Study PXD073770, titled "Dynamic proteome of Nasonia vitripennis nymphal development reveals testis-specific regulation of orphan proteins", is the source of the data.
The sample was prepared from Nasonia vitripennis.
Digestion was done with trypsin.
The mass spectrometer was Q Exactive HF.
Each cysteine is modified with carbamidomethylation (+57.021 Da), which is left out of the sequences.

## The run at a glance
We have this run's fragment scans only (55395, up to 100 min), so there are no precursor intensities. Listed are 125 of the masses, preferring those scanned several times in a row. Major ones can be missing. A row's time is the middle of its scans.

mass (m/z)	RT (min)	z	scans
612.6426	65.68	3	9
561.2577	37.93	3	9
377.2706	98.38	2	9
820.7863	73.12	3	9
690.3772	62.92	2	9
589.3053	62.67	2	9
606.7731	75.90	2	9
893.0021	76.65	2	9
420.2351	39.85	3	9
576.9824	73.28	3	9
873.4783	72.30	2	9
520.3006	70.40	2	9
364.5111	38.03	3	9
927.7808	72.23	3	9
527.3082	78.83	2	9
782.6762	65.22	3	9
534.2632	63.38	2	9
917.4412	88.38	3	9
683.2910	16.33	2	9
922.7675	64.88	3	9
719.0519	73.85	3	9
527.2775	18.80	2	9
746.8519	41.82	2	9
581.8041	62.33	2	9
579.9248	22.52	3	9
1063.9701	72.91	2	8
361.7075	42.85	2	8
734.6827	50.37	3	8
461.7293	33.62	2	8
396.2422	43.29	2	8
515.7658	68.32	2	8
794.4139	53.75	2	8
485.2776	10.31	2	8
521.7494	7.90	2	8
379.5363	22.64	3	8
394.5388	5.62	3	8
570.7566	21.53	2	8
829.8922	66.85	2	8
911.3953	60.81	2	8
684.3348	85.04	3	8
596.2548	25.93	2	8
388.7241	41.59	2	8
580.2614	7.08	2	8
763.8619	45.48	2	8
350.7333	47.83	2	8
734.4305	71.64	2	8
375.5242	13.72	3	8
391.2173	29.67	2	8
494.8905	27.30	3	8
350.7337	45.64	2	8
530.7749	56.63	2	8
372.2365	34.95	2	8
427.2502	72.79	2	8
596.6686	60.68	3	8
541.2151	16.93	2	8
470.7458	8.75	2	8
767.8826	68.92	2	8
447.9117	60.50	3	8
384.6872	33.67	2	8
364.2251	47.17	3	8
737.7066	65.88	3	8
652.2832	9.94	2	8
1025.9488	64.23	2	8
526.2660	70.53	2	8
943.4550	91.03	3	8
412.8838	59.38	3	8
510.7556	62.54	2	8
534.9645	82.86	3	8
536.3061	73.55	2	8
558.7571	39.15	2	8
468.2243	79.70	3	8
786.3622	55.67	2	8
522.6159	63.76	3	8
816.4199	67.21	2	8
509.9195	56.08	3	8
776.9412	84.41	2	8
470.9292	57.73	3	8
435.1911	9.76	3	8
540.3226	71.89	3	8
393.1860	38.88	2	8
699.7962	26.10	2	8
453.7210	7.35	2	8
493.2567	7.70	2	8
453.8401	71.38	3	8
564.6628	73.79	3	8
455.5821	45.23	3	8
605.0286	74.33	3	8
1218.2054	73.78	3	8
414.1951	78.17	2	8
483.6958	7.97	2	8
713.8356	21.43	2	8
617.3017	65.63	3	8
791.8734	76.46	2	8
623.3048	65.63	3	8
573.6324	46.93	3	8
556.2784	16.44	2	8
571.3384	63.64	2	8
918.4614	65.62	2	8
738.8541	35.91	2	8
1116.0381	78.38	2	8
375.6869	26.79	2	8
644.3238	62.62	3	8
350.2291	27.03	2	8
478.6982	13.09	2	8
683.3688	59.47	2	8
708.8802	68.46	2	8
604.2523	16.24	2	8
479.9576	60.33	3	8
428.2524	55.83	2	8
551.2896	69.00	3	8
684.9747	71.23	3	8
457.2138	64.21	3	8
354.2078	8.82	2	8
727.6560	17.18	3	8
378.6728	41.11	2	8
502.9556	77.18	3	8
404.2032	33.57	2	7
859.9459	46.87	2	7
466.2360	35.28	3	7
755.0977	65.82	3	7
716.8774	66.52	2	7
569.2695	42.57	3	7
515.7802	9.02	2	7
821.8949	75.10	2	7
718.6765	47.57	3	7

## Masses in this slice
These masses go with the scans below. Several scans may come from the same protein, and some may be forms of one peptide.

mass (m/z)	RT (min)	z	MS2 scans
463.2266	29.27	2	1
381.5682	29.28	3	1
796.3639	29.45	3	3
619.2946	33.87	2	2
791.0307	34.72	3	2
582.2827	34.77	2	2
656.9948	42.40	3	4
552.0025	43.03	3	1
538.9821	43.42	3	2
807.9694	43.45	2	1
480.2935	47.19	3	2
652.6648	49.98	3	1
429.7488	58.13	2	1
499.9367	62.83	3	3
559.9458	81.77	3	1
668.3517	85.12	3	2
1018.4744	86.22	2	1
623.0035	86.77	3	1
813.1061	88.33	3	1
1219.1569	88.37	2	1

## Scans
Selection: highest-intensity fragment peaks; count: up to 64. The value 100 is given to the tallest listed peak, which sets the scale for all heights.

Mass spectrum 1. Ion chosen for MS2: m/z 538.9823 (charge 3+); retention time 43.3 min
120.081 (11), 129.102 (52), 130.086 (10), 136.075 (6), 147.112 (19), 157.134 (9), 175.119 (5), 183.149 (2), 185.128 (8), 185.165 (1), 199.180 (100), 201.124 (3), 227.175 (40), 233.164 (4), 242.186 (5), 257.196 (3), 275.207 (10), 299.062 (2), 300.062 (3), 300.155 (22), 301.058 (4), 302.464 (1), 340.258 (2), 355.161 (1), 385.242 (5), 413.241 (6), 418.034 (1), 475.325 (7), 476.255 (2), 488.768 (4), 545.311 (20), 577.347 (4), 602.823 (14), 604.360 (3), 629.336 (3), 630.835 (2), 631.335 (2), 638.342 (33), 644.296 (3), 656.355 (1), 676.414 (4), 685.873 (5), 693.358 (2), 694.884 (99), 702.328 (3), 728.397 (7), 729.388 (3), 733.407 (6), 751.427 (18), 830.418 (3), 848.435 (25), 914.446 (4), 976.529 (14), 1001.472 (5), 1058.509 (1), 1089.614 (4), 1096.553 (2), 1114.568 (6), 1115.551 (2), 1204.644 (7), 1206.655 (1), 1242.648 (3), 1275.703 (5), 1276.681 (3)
Possible identities: {"IIIADLKDEESLKK": "99%"}
What each peak is:
199.180	a2
694.884	y12²⁺
129.102	y1-H2O
227.175	b2
638.342	y11²⁺
848.435	y7
300.155	internal IAD
545.311	y9²⁺
147.112	y1
751.427	y13²⁺
976.529	y8
602.823	y10²⁺
275.207	y2
130.086	y1-NH3
157.134	internal IA-CO
185.128	internal IA
475.325	y4
1204.644	y10
733.407	y6
413.241	internal IIAD
685.873	y12-H2O²⁺
242.186	internal LK
1089.614	y9
488.768	y8²⁺
201.124	internal SL
629.336	y11-H2O²⁺
604.360	y5
830.418	y7-H2O
257.196	y2-H2O
340.258	b3

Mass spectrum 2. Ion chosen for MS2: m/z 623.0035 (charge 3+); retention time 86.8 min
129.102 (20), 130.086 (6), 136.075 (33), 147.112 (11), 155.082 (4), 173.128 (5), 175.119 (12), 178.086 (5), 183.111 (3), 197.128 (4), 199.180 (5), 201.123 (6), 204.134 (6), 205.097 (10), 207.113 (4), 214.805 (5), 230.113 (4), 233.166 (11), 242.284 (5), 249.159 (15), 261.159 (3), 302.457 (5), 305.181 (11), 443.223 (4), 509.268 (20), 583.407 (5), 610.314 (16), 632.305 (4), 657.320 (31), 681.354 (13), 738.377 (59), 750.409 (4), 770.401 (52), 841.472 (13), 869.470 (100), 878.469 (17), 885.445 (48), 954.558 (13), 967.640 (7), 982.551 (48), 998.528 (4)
Possible identities: {"(ac)-TERLDLVIFGATGFTGK": "99%"}
What each peak is:
869.470	b7
738.377	y8
770.401	b6
885.445	y9
982.551	b8
657.320	b5
509.268	y5
129.102	y1-H2O
610.314	y6
841.472	a7
954.558	a8
681.354	y7
147.112	y1
305.181	y3
233.166	internal IF-CO
205.097	internal FG
130.086	y1-NH3
204.134	y2
230.113	internal GAT
998.528	y10
443.223	y9²⁺
261.159	internal IF

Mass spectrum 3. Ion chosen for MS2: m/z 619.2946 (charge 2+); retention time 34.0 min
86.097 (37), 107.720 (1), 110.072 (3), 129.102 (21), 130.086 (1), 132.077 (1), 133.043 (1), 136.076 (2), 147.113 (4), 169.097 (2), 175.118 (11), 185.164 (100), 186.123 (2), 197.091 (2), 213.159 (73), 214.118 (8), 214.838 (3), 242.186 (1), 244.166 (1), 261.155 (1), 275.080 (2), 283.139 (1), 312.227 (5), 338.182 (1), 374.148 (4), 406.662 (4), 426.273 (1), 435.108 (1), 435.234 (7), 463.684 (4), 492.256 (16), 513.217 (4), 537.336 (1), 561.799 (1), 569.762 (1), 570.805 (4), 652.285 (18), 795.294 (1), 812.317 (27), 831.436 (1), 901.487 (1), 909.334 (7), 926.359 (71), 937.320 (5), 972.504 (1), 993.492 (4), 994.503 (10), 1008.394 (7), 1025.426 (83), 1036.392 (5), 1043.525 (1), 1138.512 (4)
Possible identities: {"VIVNCCGPYR": "99%"}
What each peak is:
185.164	a2
1025.426	y8
213.159	b2
926.359	y7
86.097	L/I immonium
812.317	y6
652.285	y5
492.256	y4
175.118	y1
214.118	internal VN
435.234	y3
1008.394	y8-NH3
909.334	y7-NH3
312.227	b3
406.662	y6²⁺
513.217	y8²⁺
463.684	y7²⁺
1138.512	y9
374.148	internal VNC
275.080	internal NC
186.123	internal VN-CO
136.076	Y immonium
133.043	C(cam) immonium
569.762	y9²⁺
795.294	y6-NH3
426.273	b4
435.108	internal NCC
338.182	y2

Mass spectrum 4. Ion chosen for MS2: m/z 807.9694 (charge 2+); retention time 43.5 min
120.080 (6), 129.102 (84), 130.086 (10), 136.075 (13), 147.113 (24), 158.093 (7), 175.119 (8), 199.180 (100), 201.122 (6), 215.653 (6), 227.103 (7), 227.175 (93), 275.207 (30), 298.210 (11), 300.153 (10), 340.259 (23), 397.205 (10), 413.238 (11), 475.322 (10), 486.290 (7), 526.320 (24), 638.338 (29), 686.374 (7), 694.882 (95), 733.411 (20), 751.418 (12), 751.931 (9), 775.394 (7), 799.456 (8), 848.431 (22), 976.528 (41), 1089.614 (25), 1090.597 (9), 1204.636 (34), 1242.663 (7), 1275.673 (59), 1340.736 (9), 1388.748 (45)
Same neutral mass as scan 1, at another charge and at about the same time. Shared peaks include that scan's y6, y7, y8, y9, y10, y11²⁺, y12²⁺ and y13²⁺.
Possible identities: {"IIIADLKDEESLKK": "99%"}
What each peak is:
199.180	a2
694.882	y12²⁺
227.175	b2
129.102	y1-H2O
1275.673	y11
1388.748	y12
976.528	y8
1204.636	y10
275.207	y2
638.338	y11²⁺
1089.614	y9
147.113	y1
526.320	b5
340.259	b3
848.431	y7
733.411	y6
751.418	y13²⁺
413.238	internal IIAD
298.210	internal IIA
130.086	y1-NH3
300.153	internal IAD
475.322	y4
1340.736	b12
799.456	precursor-NH3²⁺
686.374	y12-NH3²⁺
201.122	internal SL

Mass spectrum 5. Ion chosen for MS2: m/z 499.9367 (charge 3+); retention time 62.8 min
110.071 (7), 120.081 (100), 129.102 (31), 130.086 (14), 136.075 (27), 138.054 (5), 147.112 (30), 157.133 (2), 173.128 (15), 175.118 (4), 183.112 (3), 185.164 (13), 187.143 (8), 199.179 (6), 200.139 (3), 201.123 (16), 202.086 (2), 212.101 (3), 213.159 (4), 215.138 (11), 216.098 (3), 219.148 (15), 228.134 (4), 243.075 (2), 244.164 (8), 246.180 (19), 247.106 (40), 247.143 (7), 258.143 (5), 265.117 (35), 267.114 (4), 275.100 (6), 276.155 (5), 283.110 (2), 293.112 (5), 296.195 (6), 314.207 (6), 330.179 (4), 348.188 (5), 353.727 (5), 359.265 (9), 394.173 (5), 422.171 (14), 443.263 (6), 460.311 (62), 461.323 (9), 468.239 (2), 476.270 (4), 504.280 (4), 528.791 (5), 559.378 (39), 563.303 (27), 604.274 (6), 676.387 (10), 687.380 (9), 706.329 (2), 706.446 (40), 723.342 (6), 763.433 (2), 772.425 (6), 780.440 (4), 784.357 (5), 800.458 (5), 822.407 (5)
Possible identities: {"NGFKFEVISSIEK": "99%"}
What each peak is:
120.081	F immonium
129.102	y1-H2O
147.112	y1
563.303	y5
130.086	y1-NH3
676.387	y6
723.342	b6
258.143	y2-H2O
276.155	y2
822.407	b7
330.179	y6-NH3²⁺
476.270	y4
504.280	internal KFEV

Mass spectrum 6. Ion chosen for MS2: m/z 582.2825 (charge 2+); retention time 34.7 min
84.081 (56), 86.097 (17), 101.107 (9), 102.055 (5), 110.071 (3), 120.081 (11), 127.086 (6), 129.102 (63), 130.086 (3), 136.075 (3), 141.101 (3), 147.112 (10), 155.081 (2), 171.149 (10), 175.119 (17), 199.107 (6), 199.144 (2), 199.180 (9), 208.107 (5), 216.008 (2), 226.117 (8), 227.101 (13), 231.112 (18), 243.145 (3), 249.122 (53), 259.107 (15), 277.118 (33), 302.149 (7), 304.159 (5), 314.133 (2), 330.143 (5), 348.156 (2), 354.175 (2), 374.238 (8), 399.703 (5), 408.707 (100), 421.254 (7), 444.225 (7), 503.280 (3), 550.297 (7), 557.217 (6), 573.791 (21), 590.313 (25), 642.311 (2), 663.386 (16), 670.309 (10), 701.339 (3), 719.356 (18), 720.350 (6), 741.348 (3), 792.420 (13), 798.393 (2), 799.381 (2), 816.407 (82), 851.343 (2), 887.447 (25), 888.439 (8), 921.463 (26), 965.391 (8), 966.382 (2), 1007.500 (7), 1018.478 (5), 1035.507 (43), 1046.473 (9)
Possible identities: {"EFAPESENIK": "99%"}
What each peak is:
408.707	y7²⁺
816.407	y7
129.102	y1-H2O
84.081	K-NH3 immonium
249.122	a2
277.118	b2
590.313	y5
887.447	y8
719.356	y6
86.097	L/I immonium
259.107	b2-H2O
227.101	internal PE
120.081	F immonium
147.112	y1
101.107	K immonium
374.238	y3
444.225	y8²⁺
557.217	internal PESEN
199.107	internal PE-CO
102.055	a1
330.143	b3-H2O
399.703	y7-H2O²⁺
130.086	y1-NH3
701.339	y6-H2O
503.280	y4
798.393	y7-H2O
348.156	b3
314.133	internal PES
799.381	y7-NH3

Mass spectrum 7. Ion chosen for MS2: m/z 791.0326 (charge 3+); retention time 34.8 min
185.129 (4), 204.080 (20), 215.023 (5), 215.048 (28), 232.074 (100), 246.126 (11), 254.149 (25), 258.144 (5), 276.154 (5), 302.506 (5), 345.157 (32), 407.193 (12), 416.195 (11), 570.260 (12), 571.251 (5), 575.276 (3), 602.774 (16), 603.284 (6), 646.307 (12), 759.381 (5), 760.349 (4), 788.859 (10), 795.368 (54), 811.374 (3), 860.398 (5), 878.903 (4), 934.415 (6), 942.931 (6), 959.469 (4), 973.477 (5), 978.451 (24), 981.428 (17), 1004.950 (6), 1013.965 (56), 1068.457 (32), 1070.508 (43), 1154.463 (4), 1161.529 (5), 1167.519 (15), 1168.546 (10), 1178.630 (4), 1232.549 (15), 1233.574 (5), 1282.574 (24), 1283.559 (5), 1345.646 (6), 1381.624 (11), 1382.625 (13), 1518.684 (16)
Possible identities: {"ACIAAQTHHVDVSGEPQYMEK": "99%"}
What each peak is:
232.074	b2
1013.965	y18²⁺
795.368	y6
1070.508	y19²⁺
345.157	b3
1068.457	y9
978.451	y17²⁺
1282.574	y11
204.080	a2
981.428	y8
602.774	b11²⁺
1518.684	y13
1167.519	y10
1382.625	y12 13C
407.193	y3
570.260	y4
1381.624	y12
416.195	b4
788.859	b15²⁺
1004.950	y18-H2O²⁺
934.415	y16-NH3²⁺
942.931	y16²⁺
276.154	y2
258.144	y2-H2O
185.129	internal IA
878.903	y15²⁺

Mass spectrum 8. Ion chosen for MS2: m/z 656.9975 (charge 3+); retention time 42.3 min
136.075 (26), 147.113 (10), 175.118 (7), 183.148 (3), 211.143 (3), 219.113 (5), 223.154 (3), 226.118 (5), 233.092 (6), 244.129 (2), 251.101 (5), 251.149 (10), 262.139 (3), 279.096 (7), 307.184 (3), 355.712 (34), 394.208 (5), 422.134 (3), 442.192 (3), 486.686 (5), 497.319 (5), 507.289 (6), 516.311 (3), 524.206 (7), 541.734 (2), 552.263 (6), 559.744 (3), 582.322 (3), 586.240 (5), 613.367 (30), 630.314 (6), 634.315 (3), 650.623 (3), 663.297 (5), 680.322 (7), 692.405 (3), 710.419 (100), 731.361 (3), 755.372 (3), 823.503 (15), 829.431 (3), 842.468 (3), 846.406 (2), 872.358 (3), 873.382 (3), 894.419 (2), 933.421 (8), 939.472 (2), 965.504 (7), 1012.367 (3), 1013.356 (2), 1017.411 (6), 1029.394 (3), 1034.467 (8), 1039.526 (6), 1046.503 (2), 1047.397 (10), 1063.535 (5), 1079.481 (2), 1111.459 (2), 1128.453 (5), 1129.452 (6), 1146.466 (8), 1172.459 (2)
Possible identities: {"ESDKM(ox)PDNGGVLPPGAALGK": "90%"}
What each peak is:
710.419	y8
355.712	y8²⁺
613.367	y7
823.503	y9
1047.397	b10
147.113	y1
1146.466	b11
524.206	b10²⁺
507.289	internal PPGAAL
1129.452	b11-NH3
486.686	b9-H2O²⁺
226.118	internal PGA
1128.453	b11-H2O
394.208	internal PPGAA
442.192	b4-H2O
516.311	y6
183.148	internal LP-CO
1029.394	b10-H2O
307.184	y7²⁺
211.143	internal LP
244.129	internal DK

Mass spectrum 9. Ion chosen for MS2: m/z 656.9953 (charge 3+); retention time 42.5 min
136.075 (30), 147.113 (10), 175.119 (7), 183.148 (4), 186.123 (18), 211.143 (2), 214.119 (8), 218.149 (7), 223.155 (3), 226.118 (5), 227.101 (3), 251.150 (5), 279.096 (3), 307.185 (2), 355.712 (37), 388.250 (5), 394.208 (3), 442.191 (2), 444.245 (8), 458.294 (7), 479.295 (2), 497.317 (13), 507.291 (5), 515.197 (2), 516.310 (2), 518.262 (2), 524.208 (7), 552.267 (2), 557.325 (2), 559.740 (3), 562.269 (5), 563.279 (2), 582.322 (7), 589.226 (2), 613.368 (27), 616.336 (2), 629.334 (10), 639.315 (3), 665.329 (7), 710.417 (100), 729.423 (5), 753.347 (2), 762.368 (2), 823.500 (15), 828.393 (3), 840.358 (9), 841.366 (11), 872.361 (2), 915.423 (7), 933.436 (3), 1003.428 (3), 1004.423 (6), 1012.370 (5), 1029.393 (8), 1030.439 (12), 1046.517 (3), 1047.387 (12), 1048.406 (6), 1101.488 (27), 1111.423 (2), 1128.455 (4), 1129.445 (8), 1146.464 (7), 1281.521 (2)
Same precursor as scan 8 and at about the same time. Shared peaks include scan 8's b11, y1, y6, y7, y7²⁺, y8, y8²⁺ and y9.
Possible identities: {"ESDKM(ox)PDNGGVLPPGAALGK": "90%"}
What each peak is:
710.417	y8
355.712	y8²⁺
613.368	y7
186.123	y2-H2O
823.500	y9
1047.387	b10
147.113	y1
214.119	internal GGV
1129.445	b11-NH3
1029.393	b10-H2O
1146.464	b11
524.208	b10²⁺
507.291	internal PPGAAL
226.118	internal PGA
388.250	y4
183.148	internal LP-CO
1128.455	b11-H2O
394.208	internal PPGAA
211.143	internal LP
442.191	b4-H2O
515.197	b10-H2O²⁺
307.185	y7²⁺
516.310	y6
589.226	b5-H2O
Probable second peptide in the scan: RGYNAYDYYNKLPEAK/3 at m/z 655.66, with y2 218.149, y4 444.245, y5 557.325, b5 562.269, b7 840.358, b8 1003.428

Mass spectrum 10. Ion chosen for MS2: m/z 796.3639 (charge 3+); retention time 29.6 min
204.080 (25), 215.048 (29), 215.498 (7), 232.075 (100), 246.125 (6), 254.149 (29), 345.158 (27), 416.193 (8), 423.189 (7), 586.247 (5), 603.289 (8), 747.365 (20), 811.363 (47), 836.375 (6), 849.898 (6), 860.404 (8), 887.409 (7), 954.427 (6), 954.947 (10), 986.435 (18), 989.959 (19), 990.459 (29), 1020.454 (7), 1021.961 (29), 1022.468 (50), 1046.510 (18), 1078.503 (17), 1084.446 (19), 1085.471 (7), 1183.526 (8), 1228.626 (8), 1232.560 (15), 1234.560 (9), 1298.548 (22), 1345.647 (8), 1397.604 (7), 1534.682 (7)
Compared with scan 7, the neutral mass is about 15.99 Da heavier. Shared peaks include that scan's b2, b3 and b4. Shifted by that mass: scan 7's y3 to 423.189, y4 to 586.247, y6 to 811.363, y9 to 1084.446, y10 to 1183.526.
Possible identities: {"ACIAAQTHHVDVSGEPQYM(ox)EK": "99%"}
What each peak is:
232.075	b2
1022.468	y18²⁺ 13C
811.363	y6
990.459	b9
1021.961	y18²⁺
345.158	b3
204.080	a2
1298.548	y11
747.365	y6-CH4SO
989.959	y18-CH4SO²⁺
1084.446	y9
1046.510	y19-CH4SO²⁺
986.435	y17²⁺
1078.503	y19²⁺
1234.560	y11-CH4SO
416.193	b4
1183.526	y10
423.189	y3
1534.682	y13
1020.454	y9-CH4SO
1397.604	y12
836.375	y14²⁺
586.247	y4

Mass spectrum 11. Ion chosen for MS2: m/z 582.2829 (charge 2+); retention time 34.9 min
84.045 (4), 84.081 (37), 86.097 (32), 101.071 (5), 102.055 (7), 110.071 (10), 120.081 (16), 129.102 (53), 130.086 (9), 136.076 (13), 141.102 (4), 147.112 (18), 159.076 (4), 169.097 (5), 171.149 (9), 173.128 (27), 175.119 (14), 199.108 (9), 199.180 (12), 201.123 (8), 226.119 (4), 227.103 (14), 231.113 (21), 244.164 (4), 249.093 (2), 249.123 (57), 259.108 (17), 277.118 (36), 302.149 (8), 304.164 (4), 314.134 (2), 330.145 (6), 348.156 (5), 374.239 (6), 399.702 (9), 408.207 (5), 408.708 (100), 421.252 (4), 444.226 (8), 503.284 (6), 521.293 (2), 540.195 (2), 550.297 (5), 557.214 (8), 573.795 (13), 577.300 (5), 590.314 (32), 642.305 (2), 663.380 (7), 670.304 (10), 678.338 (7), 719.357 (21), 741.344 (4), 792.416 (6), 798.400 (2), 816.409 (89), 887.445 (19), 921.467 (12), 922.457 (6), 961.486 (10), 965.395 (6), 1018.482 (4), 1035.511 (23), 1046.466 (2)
The same precursor as scan 6 and at about the same time. Shared peaks include that scan's y3, y4, y5, y6, y7, y7²⁺, y8 and y8²⁺.
Possible identities: {"EFAPESENIK": "99%"}
What each peak is:
408.708	y7²⁺
816.409	y7
249.123	a2
129.102	y1-H2O
84.081	K-NH3 immonium
277.118	b2
86.097	L/I immonium
590.314	y5
719.357	y6
887.445	y8
147.112	y1
259.108	b2-H2O
120.081	F immonium
227.103	internal PE
670.304	internal PESENI
199.108	internal PE-CO
399.702	y7-H2O²⁺
130.086	y1-NH3
444.226	y8²⁺
102.055	a1
503.284	y4
330.145	b3-H2O
374.239	y3
348.156	b3
169.097	internal AP
84.045	E-H2O immonium
141.102	internal AP-CO
798.400	y7-H2O
314.134	internal PES

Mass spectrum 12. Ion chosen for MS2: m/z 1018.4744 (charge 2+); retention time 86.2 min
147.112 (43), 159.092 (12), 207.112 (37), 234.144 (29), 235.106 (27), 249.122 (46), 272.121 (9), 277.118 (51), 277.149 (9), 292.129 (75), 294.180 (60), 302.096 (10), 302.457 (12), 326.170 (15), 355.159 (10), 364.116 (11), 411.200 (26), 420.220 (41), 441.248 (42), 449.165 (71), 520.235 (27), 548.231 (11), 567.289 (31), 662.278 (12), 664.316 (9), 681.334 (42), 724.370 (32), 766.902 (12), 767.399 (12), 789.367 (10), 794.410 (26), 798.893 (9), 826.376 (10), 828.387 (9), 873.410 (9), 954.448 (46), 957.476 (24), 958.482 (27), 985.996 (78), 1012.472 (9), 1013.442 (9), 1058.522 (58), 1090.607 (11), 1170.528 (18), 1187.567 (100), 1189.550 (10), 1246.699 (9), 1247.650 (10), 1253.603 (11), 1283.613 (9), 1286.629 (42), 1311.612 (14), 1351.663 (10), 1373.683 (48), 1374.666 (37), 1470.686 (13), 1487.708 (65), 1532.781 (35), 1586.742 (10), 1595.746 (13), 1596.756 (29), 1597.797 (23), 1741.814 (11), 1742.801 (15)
Possible identities: {"FEGDVNSVETYLNFWSK with an M+1 precursor": "99%"}
What each peak is:
1187.567	y9
449.165	b4
1487.708	y12
1058.522	y8
277.118	b2
1373.683	y11
249.122	a2
147.112	y1
681.334	y5
1286.629	y10
420.220	y3
567.289	y4
234.144	y2
958.482	y7 13C
520.235	a5
794.410	y6
957.476	y7
1170.528	y9-NH3
1470.686	y12-NH3
662.278	b6
159.092	W immonium
1741.814	y15-NH3
548.231	b5
302.096	internal EGD
664.316	y5-NH3
272.121	internal GDV

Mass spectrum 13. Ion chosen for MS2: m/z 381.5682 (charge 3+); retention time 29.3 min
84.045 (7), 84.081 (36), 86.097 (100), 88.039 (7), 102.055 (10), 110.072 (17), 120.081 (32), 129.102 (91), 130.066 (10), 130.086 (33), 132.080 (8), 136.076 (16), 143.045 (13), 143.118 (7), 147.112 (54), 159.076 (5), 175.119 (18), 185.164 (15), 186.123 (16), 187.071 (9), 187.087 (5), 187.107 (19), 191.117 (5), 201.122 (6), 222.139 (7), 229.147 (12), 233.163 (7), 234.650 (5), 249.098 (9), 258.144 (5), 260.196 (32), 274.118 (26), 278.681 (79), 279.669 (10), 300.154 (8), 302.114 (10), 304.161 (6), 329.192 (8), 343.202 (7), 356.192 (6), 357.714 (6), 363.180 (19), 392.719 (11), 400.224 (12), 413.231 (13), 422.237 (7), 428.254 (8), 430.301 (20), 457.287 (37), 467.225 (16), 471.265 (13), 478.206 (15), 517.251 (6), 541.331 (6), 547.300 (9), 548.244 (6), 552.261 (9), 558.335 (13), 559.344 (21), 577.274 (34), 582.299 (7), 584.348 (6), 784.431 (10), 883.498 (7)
Possible identities: {"RKDALEAVLK": "99%"}
What each peak is:
86.097	L/I immonium
129.102	y1-H2O
147.112	y1
84.081	K-NH3 immonium
130.086	y1-NH3
260.196	y2
559.344	y5
430.301	y4
471.265	b4
400.224	b3
392.719	b7²⁺
102.055	E immonium
784.431	b7
300.154	internal DAL
883.498	b8
84.045	E-H2O immonium
88.039	D immonium
584.348	b5
541.331	y5-H2O

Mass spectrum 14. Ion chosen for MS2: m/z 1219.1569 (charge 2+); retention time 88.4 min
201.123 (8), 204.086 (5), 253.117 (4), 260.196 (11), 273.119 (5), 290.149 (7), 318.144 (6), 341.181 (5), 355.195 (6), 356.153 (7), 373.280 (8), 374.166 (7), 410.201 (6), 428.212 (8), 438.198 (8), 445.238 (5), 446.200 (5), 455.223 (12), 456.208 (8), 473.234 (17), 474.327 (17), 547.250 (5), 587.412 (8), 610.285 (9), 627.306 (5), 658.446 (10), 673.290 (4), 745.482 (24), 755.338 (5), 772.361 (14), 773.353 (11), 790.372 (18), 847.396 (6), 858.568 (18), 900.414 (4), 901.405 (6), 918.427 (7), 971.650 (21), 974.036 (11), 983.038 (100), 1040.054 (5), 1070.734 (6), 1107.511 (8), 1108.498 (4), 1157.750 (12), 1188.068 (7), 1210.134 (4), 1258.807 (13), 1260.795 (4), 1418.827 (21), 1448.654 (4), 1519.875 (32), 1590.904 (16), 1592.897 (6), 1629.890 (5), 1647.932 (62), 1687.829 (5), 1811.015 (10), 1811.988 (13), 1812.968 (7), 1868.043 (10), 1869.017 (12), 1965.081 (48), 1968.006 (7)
Possible identities: {"VTGTNPGYGATCTSVLLSALTILK": "99%"}
What each peak is:
983.038	y19²⁺
1647.932	y16
1965.081	y19
1519.875	y14
745.482	y7
1418.827	y13
971.650	y9
790.372	b8
858.568	y8
473.234	b5
474.327	y4
1590.904	y15
772.361	b8-H2O
1258.807	y12
1157.750	y11
455.223	b5-H2O
773.353	b8-NH3
260.196	y2
974.036	y19-H2O²⁺
1868.043	y18
658.446	y6
1811.015	y17
610.285	b7-NH3
456.208	b5-NH3
587.412	y5
201.123	b2
373.280	y3
918.427	b10
374.166	internal TGTN
1070.734	y10
847.396	b9
318.144	internal PGY
901.405	b10-NH3
445.238	a5
627.306	b7
446.200	internal PGYGA
547.250	internal PGYGAT
273.119	internal GTN
341.181	b4-H2O
1040.054	y20²⁺
1448.654	b15-H2O
1210.134	precursor-H2O²⁺
900.414	b10-H2O

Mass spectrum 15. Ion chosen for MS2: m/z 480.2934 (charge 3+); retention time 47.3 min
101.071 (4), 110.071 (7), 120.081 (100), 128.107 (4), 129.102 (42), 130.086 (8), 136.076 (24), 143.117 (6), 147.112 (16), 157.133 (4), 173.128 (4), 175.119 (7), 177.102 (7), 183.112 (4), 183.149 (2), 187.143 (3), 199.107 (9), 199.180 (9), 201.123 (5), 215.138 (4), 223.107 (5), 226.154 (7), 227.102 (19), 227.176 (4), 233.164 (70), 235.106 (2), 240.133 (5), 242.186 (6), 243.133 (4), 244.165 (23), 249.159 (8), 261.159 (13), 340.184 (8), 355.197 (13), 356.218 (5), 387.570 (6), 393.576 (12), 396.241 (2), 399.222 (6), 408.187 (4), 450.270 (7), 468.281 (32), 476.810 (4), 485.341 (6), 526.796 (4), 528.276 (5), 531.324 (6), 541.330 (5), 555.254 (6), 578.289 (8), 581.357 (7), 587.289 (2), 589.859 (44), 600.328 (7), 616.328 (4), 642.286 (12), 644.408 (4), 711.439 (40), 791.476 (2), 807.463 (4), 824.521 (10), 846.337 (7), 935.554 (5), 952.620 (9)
Possible identities: {"LFPEKLPELKPK": "99%"}
What each peak is:
120.081	F immonium
233.164	a2
589.859	y10²⁺
129.102	y1-H2O
711.439	y6
468.281	internal PEKL
244.165	y2
227.102	internal PE
147.112	y1
261.159	b2
355.197	internal PEK
393.576	y10³⁺
824.521	y7
199.107	internal PE-CO
952.620	y8
130.086	y1-NH3
340.184	internal LPE
226.154	y2-H2O
242.186	internal KL
485.341	y4
541.330	y9²⁺
356.218	y6²⁺
807.463	b7-H2O
215.138	internal EL-CO
476.810	y8²⁺
243.133	internal EL

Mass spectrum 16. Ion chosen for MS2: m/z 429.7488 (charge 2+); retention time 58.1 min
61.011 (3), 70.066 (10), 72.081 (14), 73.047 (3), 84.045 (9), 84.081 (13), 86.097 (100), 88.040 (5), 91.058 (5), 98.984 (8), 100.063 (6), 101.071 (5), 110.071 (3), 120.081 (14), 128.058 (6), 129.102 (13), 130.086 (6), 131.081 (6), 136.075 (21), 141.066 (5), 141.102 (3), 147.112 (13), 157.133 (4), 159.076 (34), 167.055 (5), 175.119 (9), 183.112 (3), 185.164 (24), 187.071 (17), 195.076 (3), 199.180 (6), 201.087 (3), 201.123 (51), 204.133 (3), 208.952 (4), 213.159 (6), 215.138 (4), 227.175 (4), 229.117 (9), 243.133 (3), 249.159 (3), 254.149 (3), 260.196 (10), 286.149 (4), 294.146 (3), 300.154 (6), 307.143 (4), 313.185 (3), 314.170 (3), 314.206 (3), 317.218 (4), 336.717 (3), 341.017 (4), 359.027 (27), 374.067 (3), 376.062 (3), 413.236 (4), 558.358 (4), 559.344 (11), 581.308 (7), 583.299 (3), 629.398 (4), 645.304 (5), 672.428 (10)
Relative to scan 13, the neutral mass is about 284.20 Da lighter. Recurring here: scan 13's y1, y2 and y5. Shifted by that mass: scan 13's b4 to 187.071 (b2 here), b5 to 300.154 (b3 here).
Possible identities: {"DALEAVLK": "90%"}
What each peak is:
86.097	L/I immonium
159.076	a2
187.071	b2
72.081	V immonium
129.102	y1-H2O
147.112	y1
84.081	K-NH3 immonium
559.344	y5
260.196	y2
672.428	y6
84.045	E-H2O immonium
130.086	y1-NH3
300.154	b3
88.040	a1
413.236	internal LEAV
336.717	y6²⁺
314.170	internal ALE

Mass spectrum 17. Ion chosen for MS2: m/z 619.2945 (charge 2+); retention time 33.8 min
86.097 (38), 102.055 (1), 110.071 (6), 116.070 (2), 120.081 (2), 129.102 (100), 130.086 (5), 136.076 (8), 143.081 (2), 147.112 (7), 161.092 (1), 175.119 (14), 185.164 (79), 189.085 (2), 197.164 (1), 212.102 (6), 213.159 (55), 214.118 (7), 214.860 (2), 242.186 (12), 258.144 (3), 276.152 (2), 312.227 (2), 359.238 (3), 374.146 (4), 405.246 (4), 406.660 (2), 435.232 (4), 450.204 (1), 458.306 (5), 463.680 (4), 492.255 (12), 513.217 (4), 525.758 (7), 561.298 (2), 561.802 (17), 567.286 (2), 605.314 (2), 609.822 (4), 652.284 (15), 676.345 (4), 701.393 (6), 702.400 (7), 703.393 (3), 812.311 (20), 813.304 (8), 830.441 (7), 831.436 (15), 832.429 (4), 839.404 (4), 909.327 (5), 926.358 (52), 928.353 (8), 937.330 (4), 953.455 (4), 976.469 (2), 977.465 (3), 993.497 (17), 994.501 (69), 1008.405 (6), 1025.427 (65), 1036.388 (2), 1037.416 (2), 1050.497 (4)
The same precursor as scan 3 and at about the same time. The peaks in common include scan 3's y4, y5, y6, y6²⁺, y7, y7²⁺, y8 and y8²⁺.
Possible identities: {"VIVNCCGPYR": "99%"}
What each peak is:
185.164	a2
1025.427	y8
213.159	b2
926.358	y7
86.097	L/I immonium
812.311	y6
652.284	y5
175.119	y1
492.255	y4
136.076	Y immonium
214.118	internal VN
1008.405	y8-NH3
909.327	y7-NH3
463.680	y7²⁺
513.217	y8²⁺
435.232	y3
374.146	internal VNC
312.227	b3
406.660	y6²⁺

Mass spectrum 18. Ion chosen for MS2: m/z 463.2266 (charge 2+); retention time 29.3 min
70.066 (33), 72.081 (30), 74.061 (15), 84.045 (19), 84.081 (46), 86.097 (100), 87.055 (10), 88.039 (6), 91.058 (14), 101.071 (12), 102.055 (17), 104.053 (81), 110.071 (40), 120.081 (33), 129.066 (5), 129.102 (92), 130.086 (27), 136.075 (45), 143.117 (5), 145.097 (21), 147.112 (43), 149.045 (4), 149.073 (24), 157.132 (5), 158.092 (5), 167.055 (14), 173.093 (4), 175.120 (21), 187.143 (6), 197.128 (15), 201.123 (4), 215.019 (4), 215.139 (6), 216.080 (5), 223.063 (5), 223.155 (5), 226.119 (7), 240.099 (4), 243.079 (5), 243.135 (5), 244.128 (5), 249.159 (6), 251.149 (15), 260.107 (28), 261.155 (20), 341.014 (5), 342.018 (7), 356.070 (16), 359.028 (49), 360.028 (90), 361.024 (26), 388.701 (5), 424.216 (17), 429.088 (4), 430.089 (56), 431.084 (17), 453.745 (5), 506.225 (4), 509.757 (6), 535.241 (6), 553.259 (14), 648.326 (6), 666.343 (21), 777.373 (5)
Possible identities: {"MQLEYNK": "99%"}
What each peak is:
86.097	L/I immonium
129.102	y1-H2O
104.053	M immonium
84.081	K-NH3 immonium
136.075	Y immonium
147.112	y1
260.107	b2
130.086	y1-NH3
666.343	y5
261.155	y2
84.045	E-H2O immonium
102.055	E immonium
424.216	y3
553.259	y4
101.071	Q immonium
87.055	N immonium
648.326	y5-H2O
244.128	y2-NH3
243.079	b2-NH3
388.701	y6-H2O²⁺
777.373	y6-NH3

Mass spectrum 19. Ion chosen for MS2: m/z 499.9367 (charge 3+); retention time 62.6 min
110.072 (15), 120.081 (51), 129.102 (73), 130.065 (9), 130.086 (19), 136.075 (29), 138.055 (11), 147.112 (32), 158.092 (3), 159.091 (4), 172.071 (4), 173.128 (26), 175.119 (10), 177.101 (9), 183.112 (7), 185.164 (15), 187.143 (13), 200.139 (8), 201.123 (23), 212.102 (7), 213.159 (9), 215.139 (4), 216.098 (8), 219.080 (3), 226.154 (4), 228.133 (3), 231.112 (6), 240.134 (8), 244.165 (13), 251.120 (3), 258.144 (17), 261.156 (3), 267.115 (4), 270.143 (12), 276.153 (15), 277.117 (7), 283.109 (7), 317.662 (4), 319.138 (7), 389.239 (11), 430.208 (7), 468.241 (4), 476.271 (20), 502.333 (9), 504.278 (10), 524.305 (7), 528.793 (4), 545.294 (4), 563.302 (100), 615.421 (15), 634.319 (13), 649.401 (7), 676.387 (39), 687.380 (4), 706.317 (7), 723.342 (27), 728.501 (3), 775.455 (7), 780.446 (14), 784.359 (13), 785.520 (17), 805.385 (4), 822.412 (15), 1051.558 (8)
The same precursor as scan 5 and at about the same time. Recurring here: scan 5's b6, b7, y1, y2, y4, y5 and y6.
Possible identities: {"NGFKFEVISSIEK": "99%"}
What each peak is:
563.302	y5
129.102	y1-H2O
120.081	F immonium
676.387	y6
147.112	y1
723.342	b6
173.128	internal IS-CO
201.123	internal IS
476.271	y4
130.086	y1-NH3
258.144	y2-H2O
276.153	y2
185.164	internal VI-CO
822.412	b7
389.239	y3
504.278	internal KFEV
213.159	internal VI
1051.558	y9
277.117	internal FE
706.317	b6-NH3
183.112	internal IS-H2O
319.138	b3
775.455	y7
430.208	b4-NH3
172.071	b2
545.294	y5-H2O
805.385	b7-NH3

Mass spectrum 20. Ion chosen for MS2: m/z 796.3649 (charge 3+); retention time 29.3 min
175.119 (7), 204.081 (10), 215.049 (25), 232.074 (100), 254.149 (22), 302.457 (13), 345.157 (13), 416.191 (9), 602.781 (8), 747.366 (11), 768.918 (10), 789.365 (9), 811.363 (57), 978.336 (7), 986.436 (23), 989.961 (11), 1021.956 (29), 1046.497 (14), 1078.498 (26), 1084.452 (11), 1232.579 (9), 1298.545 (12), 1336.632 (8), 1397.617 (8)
Same precursor as scan 10 and at about the same time. Shared peaks include that scan's b4, y6, y9, y11, y12, y17²⁺, y18²⁺ and y19²⁺.
Possible identities: {"ACIAAQTHHVDVSGEPQYM(ox)EK": "90%"}
What each peak is:
232.074	b2
811.363	y6
1021.956	y18²⁺
1078.498	y19²⁺
986.436	y17²⁺
1046.497	y19-CH4SO²⁺
345.157	b3
1298.545	y11
747.366	y6-CH4SO
1084.452	y9
989.961	y18-CH4SO²⁺
204.081	a2
416.191	b4
602.781	b11²⁺
1397.617	y12

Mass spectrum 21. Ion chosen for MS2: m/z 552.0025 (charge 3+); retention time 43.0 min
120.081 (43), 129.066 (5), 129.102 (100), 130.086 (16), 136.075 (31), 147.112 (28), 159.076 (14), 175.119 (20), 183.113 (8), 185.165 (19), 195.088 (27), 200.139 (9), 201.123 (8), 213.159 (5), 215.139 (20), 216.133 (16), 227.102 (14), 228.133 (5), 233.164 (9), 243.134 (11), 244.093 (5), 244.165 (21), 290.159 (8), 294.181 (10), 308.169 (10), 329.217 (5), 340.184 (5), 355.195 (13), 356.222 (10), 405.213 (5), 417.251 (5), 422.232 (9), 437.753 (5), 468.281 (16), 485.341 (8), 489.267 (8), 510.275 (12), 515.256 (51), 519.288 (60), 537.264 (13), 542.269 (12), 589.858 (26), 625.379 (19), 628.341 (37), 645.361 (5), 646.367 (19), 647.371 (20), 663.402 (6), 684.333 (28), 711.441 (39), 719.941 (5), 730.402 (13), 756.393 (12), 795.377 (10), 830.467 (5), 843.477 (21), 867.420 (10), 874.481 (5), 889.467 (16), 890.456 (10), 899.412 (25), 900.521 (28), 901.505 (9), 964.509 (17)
Compared with scan 15, the neutral mass is about 215.13 Da heavier. The peaks in common include scan 15's y1, y2, y4, y6, y6²⁺ and y10²⁺.
Possible identities: {"SKLFPEKLPELKPK": "99%"}
What each peak is:
129.102	y1-H2O
120.081	F immonium
711.441	y6
147.112	y1
589.858	y10²⁺
244.165	y2
216.133	b2
130.086	y1-NH3
468.281	internal PEKL
355.195	internal PEK
356.222	y6²⁺
485.341	y4
719.941	y12²⁺
340.184	internal LPE
329.217	b3
830.467	b7
Probable second peptide in the scan: TRQELQSQFDQFK/3 at m/z 552.28, with y2 294.181, b4 515.256, y4 537.264, b5 628.341, y5 684.333, b6 756.393

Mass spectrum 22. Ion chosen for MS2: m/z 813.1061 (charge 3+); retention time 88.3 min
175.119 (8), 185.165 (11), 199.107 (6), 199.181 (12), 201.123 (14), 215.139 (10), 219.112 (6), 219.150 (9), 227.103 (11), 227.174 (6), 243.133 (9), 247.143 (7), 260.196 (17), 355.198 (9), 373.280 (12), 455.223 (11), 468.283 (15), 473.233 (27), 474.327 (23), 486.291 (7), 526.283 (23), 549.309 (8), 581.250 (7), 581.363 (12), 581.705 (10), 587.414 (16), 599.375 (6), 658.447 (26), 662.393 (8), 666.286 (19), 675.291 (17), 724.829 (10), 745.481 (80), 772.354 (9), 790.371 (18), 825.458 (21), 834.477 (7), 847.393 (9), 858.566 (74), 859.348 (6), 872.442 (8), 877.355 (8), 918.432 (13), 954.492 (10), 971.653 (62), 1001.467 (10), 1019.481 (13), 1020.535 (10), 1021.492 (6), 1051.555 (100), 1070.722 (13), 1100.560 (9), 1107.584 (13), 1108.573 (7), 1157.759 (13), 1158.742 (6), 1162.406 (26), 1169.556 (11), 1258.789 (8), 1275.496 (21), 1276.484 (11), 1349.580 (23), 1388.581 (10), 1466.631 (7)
Same neutral mass as scan 14, at another charge and at about the same time. The peaks in common include that scan's y5, y6, y7, y8, y9, y10, y11 and y12.
Possible identities: {"VTGTNPGYGATCTSVLLSALTILK": "99%"}
What each peak is:
745.481	y7
858.566	y8
971.653	y9
473.233	b5
658.447	y6
474.327	y4
1349.580	b14-H2O
790.371	b8
260.196	y2
587.414	y5
201.123	b2
918.432	b10
1157.759	y11
1070.722	y10
1019.481	b11
373.280	y3
199.181	internal LL-CO
455.223	b5-H2O
1001.467	b11-H2O
215.139	internal LT
772.354	b8-H2O
847.393	b9
1258.789	y12
1466.631	b15
227.174	internal LL

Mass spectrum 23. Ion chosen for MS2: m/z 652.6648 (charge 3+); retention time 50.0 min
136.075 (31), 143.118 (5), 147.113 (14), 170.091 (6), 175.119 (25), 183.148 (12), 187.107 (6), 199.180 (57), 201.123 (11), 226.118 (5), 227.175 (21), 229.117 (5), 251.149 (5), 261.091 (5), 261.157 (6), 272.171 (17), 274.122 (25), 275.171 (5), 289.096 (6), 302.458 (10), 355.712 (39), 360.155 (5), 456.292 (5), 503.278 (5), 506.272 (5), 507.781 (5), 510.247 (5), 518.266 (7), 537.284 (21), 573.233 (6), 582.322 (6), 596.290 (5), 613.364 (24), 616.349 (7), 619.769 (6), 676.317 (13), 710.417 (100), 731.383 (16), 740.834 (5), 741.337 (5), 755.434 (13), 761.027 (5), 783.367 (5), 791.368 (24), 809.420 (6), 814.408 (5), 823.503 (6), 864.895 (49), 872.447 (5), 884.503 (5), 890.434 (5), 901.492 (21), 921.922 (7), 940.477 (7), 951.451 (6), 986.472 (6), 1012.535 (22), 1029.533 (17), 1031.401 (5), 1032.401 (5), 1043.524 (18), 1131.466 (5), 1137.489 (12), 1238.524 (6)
Possible identities: {"ESDKMPDNGGVLPPGAALGK with an M+3 precursor": "50%", "ESDKMPDN(deam)GGVLPPGAALGK with an M+2 precursor": "40%"}
The extra dalton could be deamidation or an isotope peak.
What each peak is under the best match:
710.417	y8
355.712	y8²⁺
613.364	y7
147.113	y1
823.503	y9
187.107	y2-NH3
573.233	b5-H2O
1032.401	b10 13C
1031.401	b10
226.118	internal PGA
783.367	b16²⁺

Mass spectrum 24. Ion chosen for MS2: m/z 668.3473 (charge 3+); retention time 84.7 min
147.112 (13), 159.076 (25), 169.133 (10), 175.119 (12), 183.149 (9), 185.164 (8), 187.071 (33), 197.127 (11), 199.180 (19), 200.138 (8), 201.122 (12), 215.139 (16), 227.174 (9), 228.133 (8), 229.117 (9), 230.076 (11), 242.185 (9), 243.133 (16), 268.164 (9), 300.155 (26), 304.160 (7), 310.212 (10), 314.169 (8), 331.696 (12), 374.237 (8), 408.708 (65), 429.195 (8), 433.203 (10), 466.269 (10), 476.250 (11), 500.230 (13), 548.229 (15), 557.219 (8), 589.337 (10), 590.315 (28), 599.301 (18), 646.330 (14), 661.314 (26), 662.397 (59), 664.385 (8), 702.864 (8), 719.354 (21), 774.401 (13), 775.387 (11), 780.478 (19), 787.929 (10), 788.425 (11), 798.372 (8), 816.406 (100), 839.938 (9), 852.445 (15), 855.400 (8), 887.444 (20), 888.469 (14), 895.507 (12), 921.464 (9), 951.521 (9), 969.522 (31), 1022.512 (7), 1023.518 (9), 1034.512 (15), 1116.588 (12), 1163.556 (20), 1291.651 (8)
Relative to scan 11, this peptide measures about 839.47 Da heavier. Shared peaks include scan 11's y1, y3, y5, y6, y7, y7²⁺ and y8. Moved by the same mass: scan 11's b2 to 1116.588 (b10 here).
Possible identities: {"DALEAVLKEFAPESENIK": "99%"}
What each peak is:
816.406	y7
408.708	y7²⁺
187.071	b2
969.522	b9
590.315	y5
300.155	b3
159.076	a2
719.354	y6
887.444	y8
1163.556	y10
599.301	b6
215.139	internal LE-CO
243.133	internal LE
852.445	y15²⁺
1034.512	y9
646.330	y11²⁺
147.112	y1
500.230	b5
1116.588	b10
476.250	internal KEFA
788.425	y14²⁺ 13C
787.929	y14²⁺
242.185	y2-H2O
951.521	b9-H2O
429.195	b4
374.237	y3
557.219	internal PESEN
1291.651	y11
314.169	internal ALE
702.864	y12²⁺
200.138	internal NI-CO
228.133	internal NI
Probable second peptide in the scan: ISEEDQLYTFILDEER/3 at m/z 667.32, with y1 175.119, b2 201.122, y2 304.160, y3 433.203, y4 548.229, y5 661.314, y6 774.401, y7 921.464, y8 1022.512

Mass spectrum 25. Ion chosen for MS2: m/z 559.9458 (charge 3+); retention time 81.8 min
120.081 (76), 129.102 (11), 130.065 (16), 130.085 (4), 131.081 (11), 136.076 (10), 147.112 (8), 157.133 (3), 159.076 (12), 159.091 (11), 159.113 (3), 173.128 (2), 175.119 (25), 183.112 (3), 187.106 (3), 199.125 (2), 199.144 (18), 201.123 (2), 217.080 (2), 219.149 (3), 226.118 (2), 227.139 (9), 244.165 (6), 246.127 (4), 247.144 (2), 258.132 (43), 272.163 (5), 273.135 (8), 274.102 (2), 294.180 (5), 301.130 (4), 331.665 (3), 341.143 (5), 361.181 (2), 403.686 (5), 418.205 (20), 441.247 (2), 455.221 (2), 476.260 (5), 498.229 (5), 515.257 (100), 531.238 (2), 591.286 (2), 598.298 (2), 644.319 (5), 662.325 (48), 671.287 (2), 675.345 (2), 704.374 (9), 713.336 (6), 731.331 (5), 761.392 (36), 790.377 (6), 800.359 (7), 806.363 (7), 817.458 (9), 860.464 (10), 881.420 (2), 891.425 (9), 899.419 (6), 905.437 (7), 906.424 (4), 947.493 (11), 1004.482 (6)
Possible identities: {"SAISEGWSVVFPGADR": "99%"}
What each peak is:
515.257	y5
120.081	F immonium
662.325	y6
258.132	y5²⁺
761.392	y7
175.119	y1
418.205	y4
199.144	internal VV
159.076	b2
131.081	a2
159.091	W immonium
947.493	y9
860.464	y8
800.359	b8-H2O
899.419	b9-H2O
244.165	a3
272.163	b3
731.331	b7
498.229	y5-NH3
341.143	internal PGAD
644.319	y6-H2O
187.106	internal SV
331.665	y6²⁺
159.113	internal SV-CO
219.149	internal VF-CO
183.112	internal IS-H2O
217.080	internal SE
274.102	internal SEG
226.118	internal PGA
361.181	y3
247.144	internal VF
201.123	internal IS
173.128	internal IS-CO

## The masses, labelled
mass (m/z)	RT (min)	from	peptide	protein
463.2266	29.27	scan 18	MQLEYNK	Saccharopine dehydrogenase NADP binding domain-containing protein (A0A7M7J262)
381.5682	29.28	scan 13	RKDALEAVLK	Saccharopine dehydrogenase NADP binding domain-containing protein (A0A7M7J262)
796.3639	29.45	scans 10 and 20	ACIAAQTHHVDVSGEPQYM(ox)EK	Saccharopine dehydrogenase NADP binding domain-containing protein (A0A7M7J262)
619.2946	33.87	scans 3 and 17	VIVNCCGPYR	Saccharopine dehydrogenase NADP binding domain-containing protein (A0A7M7J262)
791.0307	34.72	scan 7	ACIAAQTHHVDVSGEPQYMEK	Saccharopine dehydrogenase NADP binding domain-containing protein (A0A7M7J262)
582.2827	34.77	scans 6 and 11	EFAPESENIK	Saccharopine dehydrogenase NADP binding domain-containing protein (A0A7M7J262)
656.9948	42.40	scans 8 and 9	ESDKM(ox)PDNGGVLPPGAALGK	Saccharopine dehydrogenase NADP binding domain-containing protein (A0A7M7J262)
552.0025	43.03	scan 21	SKLFPEKLPELKPK	Saccharopine dehydrogenase NADP binding domain-containing protein (A0A7M7J262)
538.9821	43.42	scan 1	IIIADLKDEESLKK	Saccharopine dehydrogenase NADP binding domain-containing protein (A0A7M7J262)
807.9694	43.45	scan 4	IIIADLKDEESLKK	Saccharopine dehydrogenase NADP binding domain-containing protein (A0A7M7J262)
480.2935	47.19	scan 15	LFPEKLPELKPK	Saccharopine dehydrogenase NADP binding domain-containing protein (A0A7M7J262)
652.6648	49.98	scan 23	ESDKMPDNGGVLPPGAALGK with an M+3 precursor (uncertain)	Saccharopine dehydrogenase NADP binding domain-containing protein (A0A7M7J262)
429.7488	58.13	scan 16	DALEAVLK	Saccharopine dehydrogenase NADP binding domain-containing protein (A0A7M7J262)
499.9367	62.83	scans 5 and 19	NGFKFEVISSIEK	Saccharopine dehydrogenase NADP binding domain-containing protein (A0A7M7J262)
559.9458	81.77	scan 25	SAISEGWSVVFPGADR	Saccharopine dehydrogenase NADP binding domain-containing protein (A0A7M7J262)
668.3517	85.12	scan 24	DALEAVLKEFAPESENIK	Saccharopine dehydrogenase NADP binding domain-containing protein (A0A7M7J262)
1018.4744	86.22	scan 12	FEGDVNSVETYLNFWSK with an M+1 precursor	Saccharopine dehydrogenase NADP binding domain-containing protein (A0A7M7J262)
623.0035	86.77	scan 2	(ac)-TERLDLVIFGATGFTGK	Saccharopine dehydrogenase NADP binding domain-containing protein (A0A7M7J262)
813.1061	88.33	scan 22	VTGTNPGYGATCTSVLLSALTILK	Saccharopine dehydrogenase NADP binding domain-containing protein (A0A7M7J262)
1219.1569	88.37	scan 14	VTGTNPGYGATCTSVLLSALTILK	Saccharopine dehydrogenase NADP binding domain-containing protein (A0A7M7J262)

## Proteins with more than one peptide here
- Scans 1, 2, 3, 4, 5, 6, 7, 8, 9, 10, 11, 12, 13, 14, 15, 16, 17, 18, 19, 20, 21, 22, 23, 24 and 25: 16 peptides of Saccharopine dehydrogenase NADP binding domain-containing protein (A0A7M7J262). These scans cover residues 5-21, 44-77, 84-93, 102-129, 160-176, 207-220, 230-245, 360-403 and 413-425 of its 425 residues.